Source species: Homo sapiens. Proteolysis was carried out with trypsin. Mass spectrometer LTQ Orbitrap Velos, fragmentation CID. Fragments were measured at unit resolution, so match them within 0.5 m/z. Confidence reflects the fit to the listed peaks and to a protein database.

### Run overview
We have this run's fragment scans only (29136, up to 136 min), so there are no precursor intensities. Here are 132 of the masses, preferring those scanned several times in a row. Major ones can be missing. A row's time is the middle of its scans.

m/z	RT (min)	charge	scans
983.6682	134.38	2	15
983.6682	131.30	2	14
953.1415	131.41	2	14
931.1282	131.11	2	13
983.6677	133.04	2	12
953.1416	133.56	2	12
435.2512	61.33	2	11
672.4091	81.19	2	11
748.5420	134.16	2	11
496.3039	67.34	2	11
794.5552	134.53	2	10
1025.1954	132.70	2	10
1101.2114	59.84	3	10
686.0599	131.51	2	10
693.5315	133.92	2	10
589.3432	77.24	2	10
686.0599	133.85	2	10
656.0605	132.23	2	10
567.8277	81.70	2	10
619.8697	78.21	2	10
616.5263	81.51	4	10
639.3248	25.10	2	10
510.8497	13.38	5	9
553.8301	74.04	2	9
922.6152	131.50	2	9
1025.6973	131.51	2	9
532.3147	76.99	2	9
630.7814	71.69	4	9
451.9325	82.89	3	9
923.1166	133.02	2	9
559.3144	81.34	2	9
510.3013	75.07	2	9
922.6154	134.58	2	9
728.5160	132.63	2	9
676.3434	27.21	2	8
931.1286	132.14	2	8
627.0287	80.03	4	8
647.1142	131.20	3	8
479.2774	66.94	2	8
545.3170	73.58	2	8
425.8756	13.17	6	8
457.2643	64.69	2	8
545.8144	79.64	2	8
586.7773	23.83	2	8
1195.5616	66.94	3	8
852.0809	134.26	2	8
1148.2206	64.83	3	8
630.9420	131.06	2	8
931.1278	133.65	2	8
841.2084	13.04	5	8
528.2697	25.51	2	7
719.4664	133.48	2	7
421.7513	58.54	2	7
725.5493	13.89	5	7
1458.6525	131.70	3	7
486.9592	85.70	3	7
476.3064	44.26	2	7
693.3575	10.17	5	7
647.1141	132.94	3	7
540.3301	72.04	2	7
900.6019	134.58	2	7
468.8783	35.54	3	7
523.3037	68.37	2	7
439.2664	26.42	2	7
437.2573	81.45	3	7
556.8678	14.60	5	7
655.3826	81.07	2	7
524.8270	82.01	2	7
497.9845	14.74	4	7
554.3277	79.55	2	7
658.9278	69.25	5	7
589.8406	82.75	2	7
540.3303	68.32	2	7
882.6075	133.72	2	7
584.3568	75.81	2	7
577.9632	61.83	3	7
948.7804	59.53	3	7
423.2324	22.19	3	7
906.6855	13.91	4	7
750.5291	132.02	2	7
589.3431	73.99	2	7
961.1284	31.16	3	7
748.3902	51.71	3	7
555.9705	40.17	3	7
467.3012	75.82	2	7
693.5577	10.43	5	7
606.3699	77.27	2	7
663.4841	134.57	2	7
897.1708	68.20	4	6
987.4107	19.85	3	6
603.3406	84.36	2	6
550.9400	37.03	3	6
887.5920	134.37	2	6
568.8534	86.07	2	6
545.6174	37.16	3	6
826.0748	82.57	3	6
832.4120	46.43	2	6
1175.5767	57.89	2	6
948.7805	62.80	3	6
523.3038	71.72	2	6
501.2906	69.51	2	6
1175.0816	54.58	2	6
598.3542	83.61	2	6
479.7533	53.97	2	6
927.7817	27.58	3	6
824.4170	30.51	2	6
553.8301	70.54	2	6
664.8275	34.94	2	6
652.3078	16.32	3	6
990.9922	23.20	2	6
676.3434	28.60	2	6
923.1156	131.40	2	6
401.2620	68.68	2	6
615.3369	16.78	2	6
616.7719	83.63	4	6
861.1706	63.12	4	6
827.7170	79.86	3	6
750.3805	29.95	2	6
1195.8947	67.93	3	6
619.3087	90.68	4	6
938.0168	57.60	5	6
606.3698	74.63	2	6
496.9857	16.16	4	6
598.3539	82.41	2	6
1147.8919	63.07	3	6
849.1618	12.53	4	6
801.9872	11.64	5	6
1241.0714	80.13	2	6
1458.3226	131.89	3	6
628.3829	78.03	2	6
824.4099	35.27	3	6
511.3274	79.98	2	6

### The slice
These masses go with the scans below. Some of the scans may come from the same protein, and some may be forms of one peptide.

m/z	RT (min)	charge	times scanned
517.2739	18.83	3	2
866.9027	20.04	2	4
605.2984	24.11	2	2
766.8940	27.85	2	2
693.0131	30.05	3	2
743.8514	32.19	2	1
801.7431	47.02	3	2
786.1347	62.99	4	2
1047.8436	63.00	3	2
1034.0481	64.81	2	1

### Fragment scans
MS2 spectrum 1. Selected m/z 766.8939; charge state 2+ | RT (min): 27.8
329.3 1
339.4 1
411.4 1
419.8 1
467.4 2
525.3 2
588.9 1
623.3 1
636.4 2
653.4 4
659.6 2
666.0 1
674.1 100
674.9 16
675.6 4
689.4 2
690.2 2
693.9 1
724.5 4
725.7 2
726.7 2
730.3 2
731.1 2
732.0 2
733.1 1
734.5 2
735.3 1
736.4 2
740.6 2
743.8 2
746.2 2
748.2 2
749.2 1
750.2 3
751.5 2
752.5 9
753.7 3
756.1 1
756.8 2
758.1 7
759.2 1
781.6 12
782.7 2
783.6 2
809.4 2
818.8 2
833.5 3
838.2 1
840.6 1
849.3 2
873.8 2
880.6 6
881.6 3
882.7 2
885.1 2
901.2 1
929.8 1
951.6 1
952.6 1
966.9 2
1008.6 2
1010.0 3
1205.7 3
Peptide matches:
1. GGTLGGIPGEPAVDHR [fairly high]
From: Protein FAM193B (FAM193B, Q96PV7)
Peak annotations: b8 (653.4), precursor-H2O²⁺ (758.1)

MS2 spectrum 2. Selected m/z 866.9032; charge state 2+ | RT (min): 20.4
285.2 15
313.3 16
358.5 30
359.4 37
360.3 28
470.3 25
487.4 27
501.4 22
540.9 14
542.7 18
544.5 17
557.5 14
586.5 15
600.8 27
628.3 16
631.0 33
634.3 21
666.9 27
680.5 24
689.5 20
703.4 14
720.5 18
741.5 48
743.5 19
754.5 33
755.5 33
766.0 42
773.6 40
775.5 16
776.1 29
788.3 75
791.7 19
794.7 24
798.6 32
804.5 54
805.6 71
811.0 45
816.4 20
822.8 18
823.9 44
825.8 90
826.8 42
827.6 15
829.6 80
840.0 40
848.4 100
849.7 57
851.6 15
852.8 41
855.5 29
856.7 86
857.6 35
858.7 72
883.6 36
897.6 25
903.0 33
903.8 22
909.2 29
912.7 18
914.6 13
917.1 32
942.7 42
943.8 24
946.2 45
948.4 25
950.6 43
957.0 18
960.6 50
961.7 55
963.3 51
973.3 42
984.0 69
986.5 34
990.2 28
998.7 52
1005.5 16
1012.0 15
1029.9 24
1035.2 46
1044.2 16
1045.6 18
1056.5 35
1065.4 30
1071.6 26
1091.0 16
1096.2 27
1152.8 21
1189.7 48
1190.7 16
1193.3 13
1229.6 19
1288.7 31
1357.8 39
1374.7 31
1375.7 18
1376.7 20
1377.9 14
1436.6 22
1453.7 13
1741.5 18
Peptide matches:
1. ADGNSVTQGVDTTQPS(+27.99)K [fairly high]
Peak annotations: y3 (359.4), y4 (487.4), y6 (689.5), y7 (804.5), y9 (960.6), y11 (1189.7), y12 (1288.7), b6 (544.5), b8 (773.6), b14 (1374.7), y4-NH3 (470.3), y10-NH3 (1071.6), b7-NH3 (628.3), b13-NH3 (1229.6), b15-H2O (1453.7), y11+i (1190.7)

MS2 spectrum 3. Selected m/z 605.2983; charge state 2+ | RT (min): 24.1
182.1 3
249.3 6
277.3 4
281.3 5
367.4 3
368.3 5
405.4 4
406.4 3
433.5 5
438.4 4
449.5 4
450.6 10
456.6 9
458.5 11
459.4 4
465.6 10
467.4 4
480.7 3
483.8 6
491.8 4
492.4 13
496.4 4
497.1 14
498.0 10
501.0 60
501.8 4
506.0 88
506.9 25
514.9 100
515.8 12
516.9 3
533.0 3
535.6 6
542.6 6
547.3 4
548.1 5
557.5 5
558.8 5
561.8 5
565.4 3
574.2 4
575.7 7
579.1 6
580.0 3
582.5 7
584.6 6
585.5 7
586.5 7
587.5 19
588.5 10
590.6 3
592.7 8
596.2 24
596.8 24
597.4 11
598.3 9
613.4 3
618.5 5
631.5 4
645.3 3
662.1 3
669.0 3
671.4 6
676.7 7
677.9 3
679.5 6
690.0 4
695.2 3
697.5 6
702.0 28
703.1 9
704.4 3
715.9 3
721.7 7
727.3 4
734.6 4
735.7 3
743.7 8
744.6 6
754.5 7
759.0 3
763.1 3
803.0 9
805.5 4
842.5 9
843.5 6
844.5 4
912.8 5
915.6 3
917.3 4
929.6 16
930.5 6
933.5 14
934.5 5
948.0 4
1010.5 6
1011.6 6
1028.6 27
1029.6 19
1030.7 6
Peptide matches:
1. YLQAHTQSVY [high]
From: ETS domain-containing transcription factor ERF (ERF, P50548)
Peak annotations: y1 (182.1), y2 (281.3), y3 (368.3), y4 (496.4), y7 (805.5), y8 (933.5), b2 (277.3), b3 (405.4), b5 (613.4), b7 (842.5), b8 (929.6), b8²⁺ (465.6), b9 (1028.6), y8-H2O (915.6), b9-H2O²⁺ (506.0), a2 (249.3), y8-H2O²⁺ or b4-H2O (458.5), b9²⁺ or y9-H2O²⁺ (514.9), b7+i (843.5), b8+i (930.5), y8+i (934.5)

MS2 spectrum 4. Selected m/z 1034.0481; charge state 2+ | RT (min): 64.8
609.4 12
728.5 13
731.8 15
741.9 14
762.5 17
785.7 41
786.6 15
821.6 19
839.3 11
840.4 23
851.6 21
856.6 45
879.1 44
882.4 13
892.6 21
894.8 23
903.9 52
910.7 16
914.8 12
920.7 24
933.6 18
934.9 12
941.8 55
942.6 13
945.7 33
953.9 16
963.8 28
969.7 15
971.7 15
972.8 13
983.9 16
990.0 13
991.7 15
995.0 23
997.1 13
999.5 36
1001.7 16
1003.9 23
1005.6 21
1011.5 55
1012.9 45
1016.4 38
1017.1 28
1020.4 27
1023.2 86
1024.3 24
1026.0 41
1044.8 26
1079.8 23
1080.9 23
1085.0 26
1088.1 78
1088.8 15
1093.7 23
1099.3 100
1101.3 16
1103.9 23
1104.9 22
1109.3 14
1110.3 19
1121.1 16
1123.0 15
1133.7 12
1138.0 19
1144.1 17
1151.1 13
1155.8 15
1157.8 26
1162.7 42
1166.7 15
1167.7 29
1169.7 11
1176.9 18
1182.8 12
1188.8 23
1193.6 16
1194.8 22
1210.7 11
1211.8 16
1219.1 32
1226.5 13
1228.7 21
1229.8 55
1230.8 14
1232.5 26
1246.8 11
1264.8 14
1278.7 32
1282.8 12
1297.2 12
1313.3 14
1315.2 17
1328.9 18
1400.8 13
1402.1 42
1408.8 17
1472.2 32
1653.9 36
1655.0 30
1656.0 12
Peptide matches:
1. SPQTPSQLAGMLAGPAAAASIK [fairly high]
From: B-cell CLL/lymphoma 9 protein (BCL9, O00512)
Peak annotations: y8 (728.5), y9 (785.7), y10 (856.6), y11 (969.7), y13 (1157.8), y14 (1228.7), y18 (1653.9), b9 (910.7), b13 (1282.8), b8-H2O (821.6), b9-H2O (892.6), b13-H2O (1264.8), b12 or y14-NH3 (1211.8), y9+i (786.6), y18+i (1655.0)

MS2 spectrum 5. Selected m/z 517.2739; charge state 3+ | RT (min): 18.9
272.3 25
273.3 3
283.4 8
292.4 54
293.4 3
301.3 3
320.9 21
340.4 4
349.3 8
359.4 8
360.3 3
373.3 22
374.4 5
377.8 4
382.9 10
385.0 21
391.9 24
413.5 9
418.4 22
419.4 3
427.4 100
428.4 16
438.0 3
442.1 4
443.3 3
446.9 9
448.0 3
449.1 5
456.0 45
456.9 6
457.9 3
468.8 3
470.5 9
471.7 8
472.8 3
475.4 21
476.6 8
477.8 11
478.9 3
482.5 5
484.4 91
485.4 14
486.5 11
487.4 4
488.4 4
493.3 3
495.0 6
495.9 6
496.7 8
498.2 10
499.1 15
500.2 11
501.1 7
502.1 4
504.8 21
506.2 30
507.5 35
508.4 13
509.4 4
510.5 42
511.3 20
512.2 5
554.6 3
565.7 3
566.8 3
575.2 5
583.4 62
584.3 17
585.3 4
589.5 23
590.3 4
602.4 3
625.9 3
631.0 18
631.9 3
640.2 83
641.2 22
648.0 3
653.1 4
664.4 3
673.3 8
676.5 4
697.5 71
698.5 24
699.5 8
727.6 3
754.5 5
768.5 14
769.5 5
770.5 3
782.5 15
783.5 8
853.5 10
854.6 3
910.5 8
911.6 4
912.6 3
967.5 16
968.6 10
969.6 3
Peptide matches:
1. VRGEGPGEAGGPLTPR [high]
From: ETS domain-containing transcription factor ERF (ERF, P50548)
Peak annotations: y2 (272.3), y3 (373.3), y5 (583.4), y5²⁺ (292.4), y6²⁺ (320.9), y7 (697.5), y8 (768.5), y8²⁺ (385.0), y10²⁺ (477.8), y14²⁺ (648.0), b8 (782.5), b8²⁺ (391.9), b9 (853.5), b9²⁺ (427.4), b10 (910.5), b10²⁺ (456.0), b11 (967.5), b11²⁺ (484.4), b13²⁺ (589.5), b14²⁺ (640.2), b8-H2O²⁺ (382.9), b9-H2O²⁺ (418.4), b10-H2O²⁺ (446.9), b11-H2O²⁺ (475.4), b14-H2O²⁺ (631.0), y3+i (374.4), y5+i (584.3), y7+i (698.5), y8+i (769.5), b8+i (783.5), b9+i (854.6), b10+i (911.6), b11+i (968.6)

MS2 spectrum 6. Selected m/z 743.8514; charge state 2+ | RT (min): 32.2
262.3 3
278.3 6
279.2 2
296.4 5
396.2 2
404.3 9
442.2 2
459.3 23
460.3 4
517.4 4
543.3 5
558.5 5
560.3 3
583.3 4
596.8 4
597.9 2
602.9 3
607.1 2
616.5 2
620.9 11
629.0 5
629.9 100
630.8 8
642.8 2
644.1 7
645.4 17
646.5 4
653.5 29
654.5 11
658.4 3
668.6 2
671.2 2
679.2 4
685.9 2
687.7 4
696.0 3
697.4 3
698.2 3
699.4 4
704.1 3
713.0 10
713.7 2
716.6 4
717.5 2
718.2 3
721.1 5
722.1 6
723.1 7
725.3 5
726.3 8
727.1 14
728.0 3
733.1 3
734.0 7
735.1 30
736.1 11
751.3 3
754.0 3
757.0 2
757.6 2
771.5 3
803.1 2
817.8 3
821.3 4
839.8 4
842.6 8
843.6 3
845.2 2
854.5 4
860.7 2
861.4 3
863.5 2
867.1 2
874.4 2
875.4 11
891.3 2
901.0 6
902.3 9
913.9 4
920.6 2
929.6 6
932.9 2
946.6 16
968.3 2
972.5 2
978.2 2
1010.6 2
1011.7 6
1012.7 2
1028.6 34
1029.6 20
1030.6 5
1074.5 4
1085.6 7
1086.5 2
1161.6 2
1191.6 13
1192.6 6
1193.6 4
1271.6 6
Compared with scan 3, this peptide measures about 277.11 Da heavier. Shared peaks include that scan's b7, b8 and b9. Shifted by that mass: that scan's y3 to 645.4 (y5 here).
Peptide matches:
1. YLQAHTQSVYNY [high]
From: ETS domain-containing transcription factor ERF (ERF, P50548)
Peak annotations: y5 (645.4), y7 (874.4), b7 (842.6), b8 (929.6), b9 (1028.6), b10 (1191.6), y3-NH3 (442.2), b6-NH3 (697.4), b9-H2O (1010.6), b4-NH3 or y3 (459.3), b11²⁺ or y11-H2O²⁺ (653.5), precursor-H2O²⁺ (735.1), y5+i (646.5), b7+i (843.6), b9+i (1029.6)

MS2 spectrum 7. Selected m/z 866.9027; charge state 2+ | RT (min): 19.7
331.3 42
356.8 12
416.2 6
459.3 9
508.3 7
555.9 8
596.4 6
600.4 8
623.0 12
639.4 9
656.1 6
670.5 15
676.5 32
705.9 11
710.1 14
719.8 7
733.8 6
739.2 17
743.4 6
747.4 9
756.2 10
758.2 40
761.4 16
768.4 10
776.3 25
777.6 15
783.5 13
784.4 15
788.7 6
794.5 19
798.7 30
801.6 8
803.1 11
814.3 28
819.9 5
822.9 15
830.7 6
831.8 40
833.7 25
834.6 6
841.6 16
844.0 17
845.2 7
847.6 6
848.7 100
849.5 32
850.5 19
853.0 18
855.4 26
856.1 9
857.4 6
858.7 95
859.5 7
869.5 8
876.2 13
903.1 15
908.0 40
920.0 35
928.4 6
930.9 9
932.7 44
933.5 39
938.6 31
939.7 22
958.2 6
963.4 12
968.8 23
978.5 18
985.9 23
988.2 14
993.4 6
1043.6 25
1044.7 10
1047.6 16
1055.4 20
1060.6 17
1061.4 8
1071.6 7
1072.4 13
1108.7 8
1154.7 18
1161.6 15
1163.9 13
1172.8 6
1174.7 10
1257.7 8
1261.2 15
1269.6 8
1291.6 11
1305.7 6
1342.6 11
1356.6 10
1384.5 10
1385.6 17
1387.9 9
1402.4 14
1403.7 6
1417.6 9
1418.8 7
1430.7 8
Peptide matches:
1. ADGNS(+27.99)VTQGVDTTQPSK [low]
2. (+27.99)-ADGNSVTQGVDTTQPSK [very low]
Peak annotations (top candidate): y3 (331.3), y4 (459.3), y9 (932.7), y10 (1060.6), y11 (1161.6), y16²⁺ (831.8), b8 (801.6), b11 (1072.4), y10-NH3 (1043.6), b8-H2O (783.5), b8-NH3 (784.4), b13-NH3 (1257.7), y10-NH3+i (1044.7)

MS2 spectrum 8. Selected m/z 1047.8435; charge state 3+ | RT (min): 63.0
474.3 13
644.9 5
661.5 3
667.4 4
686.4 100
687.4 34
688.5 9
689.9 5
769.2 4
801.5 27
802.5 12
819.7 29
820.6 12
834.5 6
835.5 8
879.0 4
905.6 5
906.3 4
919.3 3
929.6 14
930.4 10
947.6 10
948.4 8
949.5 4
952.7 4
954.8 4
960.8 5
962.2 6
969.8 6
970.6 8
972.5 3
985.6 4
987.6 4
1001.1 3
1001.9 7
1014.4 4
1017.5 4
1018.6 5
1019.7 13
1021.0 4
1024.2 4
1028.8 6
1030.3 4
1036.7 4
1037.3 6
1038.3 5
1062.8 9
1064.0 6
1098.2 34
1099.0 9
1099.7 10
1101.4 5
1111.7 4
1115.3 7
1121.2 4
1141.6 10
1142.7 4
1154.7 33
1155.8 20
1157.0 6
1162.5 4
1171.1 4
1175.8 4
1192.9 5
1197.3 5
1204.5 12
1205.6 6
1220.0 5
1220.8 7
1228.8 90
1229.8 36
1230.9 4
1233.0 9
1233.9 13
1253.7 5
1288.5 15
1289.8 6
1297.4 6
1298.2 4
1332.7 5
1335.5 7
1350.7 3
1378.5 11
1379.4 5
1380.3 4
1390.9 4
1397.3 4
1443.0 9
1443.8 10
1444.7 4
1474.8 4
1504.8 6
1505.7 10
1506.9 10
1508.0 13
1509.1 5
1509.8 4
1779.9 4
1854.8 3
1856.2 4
Peptide matches:
1. KEEYQGVIAWQGDYGEFVIKDPDEVAR [high]
From: ETS domain-containing transcription factor ERF (ERF, P50548) (or a close relative)
Peak annotations: y4 (474.3), y6 (686.4), y7 (801.5), y8 (929.6), y10 (1141.6), y11²⁺ (644.9), y13 (1474.8), y16²⁺ (905.6), y18²⁺ (1062.8), y19²⁺ (1098.2), y20²⁺ (1154.7), y21²⁺ (1204.5), y22²⁺ (1233.0), y24²⁺ (1378.5), y25²⁺ (1443.0), b8 (947.6), b9 (1018.6), b11 (1332.7), b13 (1504.8), b17²⁺ (1001.1), b20²⁺ (1171.1), b21²⁺ (1228.8), y14²⁺ or b21³⁺ (819.7), y6+i (687.4), y7+i (802.5), y8+i (930.4), y10+i (1142.7)

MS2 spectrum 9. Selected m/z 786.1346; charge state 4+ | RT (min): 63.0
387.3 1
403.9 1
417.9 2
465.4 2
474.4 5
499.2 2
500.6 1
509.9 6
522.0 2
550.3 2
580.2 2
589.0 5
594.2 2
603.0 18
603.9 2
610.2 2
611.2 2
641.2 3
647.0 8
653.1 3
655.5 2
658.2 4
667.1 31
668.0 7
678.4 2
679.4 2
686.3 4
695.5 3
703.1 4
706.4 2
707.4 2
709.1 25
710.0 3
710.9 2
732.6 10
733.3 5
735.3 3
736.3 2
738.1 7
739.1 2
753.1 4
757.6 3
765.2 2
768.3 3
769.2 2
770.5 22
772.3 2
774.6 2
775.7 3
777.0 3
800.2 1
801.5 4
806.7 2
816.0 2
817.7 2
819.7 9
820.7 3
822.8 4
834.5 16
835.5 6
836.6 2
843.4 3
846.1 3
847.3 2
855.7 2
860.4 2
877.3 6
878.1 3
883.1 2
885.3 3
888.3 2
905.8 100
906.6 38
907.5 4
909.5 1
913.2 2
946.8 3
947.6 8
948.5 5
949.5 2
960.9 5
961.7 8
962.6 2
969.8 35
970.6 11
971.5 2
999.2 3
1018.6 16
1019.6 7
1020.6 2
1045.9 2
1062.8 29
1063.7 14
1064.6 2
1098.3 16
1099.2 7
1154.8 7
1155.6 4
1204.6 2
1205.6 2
The same neutral mass as scan 8, at another charge and at about the same time. Recurring here: scan 8's b8, b9, y6, y7, y16²⁺, y18²⁺ and y20²⁺.
Peptide matches:
1. KEEYQGVIAWQGDYGEFVIKDPDEVAR [high]
From: ETS domain-containing transcription factor ERF (ERF, P50548) (or a close relative)
Peak annotations: y6 (686.3), y7 (801.5), y16²⁺ (905.8), y17²⁺ (969.8), y18²⁺ (1062.8), y18³⁺ (709.1), y19³⁺ (732.6), y20²⁺ (1154.8), y20³⁺ (770.5), b5 (678.4), b6 (735.3), b8 (947.6), b9 (1018.6), b10 (1204.6), b10²⁺ (603.0), b11²⁺ (667.1), y14²⁺ or b21³⁺ (819.7), b7 or b14²⁺ (834.5), y19²⁺ or b19-H2O²⁺ (1098.3), b6+i (736.3), b8+i (948.5), b9+i (1019.6)

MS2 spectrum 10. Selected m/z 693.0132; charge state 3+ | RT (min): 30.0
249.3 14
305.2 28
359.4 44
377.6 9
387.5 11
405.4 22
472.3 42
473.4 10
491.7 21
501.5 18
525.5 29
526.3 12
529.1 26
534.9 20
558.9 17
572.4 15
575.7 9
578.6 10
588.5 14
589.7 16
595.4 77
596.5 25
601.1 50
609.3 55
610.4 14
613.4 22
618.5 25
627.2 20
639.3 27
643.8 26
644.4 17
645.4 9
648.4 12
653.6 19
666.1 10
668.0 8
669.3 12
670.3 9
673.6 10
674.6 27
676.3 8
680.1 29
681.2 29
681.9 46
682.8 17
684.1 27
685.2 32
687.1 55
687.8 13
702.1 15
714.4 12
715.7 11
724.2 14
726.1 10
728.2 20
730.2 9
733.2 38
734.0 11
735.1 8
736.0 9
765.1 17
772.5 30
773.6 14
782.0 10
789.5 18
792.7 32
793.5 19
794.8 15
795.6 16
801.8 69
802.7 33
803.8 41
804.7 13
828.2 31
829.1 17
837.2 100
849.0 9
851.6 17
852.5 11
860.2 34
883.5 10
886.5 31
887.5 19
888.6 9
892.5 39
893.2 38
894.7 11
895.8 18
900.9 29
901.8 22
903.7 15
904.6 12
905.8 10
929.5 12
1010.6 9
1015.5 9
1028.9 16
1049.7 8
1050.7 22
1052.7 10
Peptide matches:
1. YLQAHTQSVYNYHLSPR [high]
From: ETS domain-containing transcription factor ERF (ERF, P50548)
Peak annotations: y3 (359.4), y4 (472.3), y5 (609.3), y6 (772.5), y7 (886.5), y8²⁺ (525.5), y10²⁺ (618.5), y12²⁺ (733.2), y13²⁺ (801.8), y14²⁺ (837.2), y15³⁺ (601.1), b5 (613.4), b6 (714.4), b8 (929.5), b11²⁺ (653.6), b13²⁺ (803.8), b14²⁺ (860.2), b15²⁺ (903.7), a2 (249.3), precursor-H2O³⁺ (687.1), y4+i (473.4), y5+i (610.4), y6+i (773.6), y7+i (887.5)

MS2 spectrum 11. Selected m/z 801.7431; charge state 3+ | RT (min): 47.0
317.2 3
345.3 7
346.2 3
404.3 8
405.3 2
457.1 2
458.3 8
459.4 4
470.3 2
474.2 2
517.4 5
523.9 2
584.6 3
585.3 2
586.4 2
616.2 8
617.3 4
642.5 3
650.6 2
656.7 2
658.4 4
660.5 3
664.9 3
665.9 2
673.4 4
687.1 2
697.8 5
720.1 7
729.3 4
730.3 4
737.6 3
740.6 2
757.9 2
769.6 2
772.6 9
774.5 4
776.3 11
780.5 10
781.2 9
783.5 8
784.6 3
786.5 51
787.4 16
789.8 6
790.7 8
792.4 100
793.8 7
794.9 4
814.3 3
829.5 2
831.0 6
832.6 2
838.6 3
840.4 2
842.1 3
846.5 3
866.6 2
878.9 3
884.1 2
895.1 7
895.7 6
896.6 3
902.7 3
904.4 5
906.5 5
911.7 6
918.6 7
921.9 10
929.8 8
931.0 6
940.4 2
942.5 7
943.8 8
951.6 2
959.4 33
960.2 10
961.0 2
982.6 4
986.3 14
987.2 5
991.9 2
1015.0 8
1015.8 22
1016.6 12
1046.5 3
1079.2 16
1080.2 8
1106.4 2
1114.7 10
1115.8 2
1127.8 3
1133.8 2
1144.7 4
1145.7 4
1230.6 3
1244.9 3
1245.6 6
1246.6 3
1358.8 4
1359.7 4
Peptide matches: none found

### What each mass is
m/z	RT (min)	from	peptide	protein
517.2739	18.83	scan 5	VRGEGPGEAGGPLTPR	ERF
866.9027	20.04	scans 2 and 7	ADGNSVTQGVDTTQPS(+27.99)K	-
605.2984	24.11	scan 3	YLQAHTQSVY	ERF
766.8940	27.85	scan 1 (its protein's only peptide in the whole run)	GGTLGGIPGEPAVDHR	FAM193B (rests on one peptide)
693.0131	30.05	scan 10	YLQAHTQSVYNYHLSPR	ERF
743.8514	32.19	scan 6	YLQAHTQSVYNY	ERF
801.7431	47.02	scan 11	unknown	-
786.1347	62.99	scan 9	KEEYQGVIAWQGDYGEFVIKDPDEVAR	ERF (or a close relative)
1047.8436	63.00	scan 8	KEEYQGVIAWQGDYGEFVIKDPDEVAR	ERF (or a close relative)
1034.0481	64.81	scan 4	SPQTPSQLAGMLAGPAAAASIK	BCL9

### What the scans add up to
- Scans 3, 5, 6, 8, 9 and 10: 5 peptides of ETS domain-containing transcription factor ERF (ERF, P50548). These scans cover residues 39-65, 313-329 and 513-528 of its 548 residues. 1 of the peptides could also come from a close relative.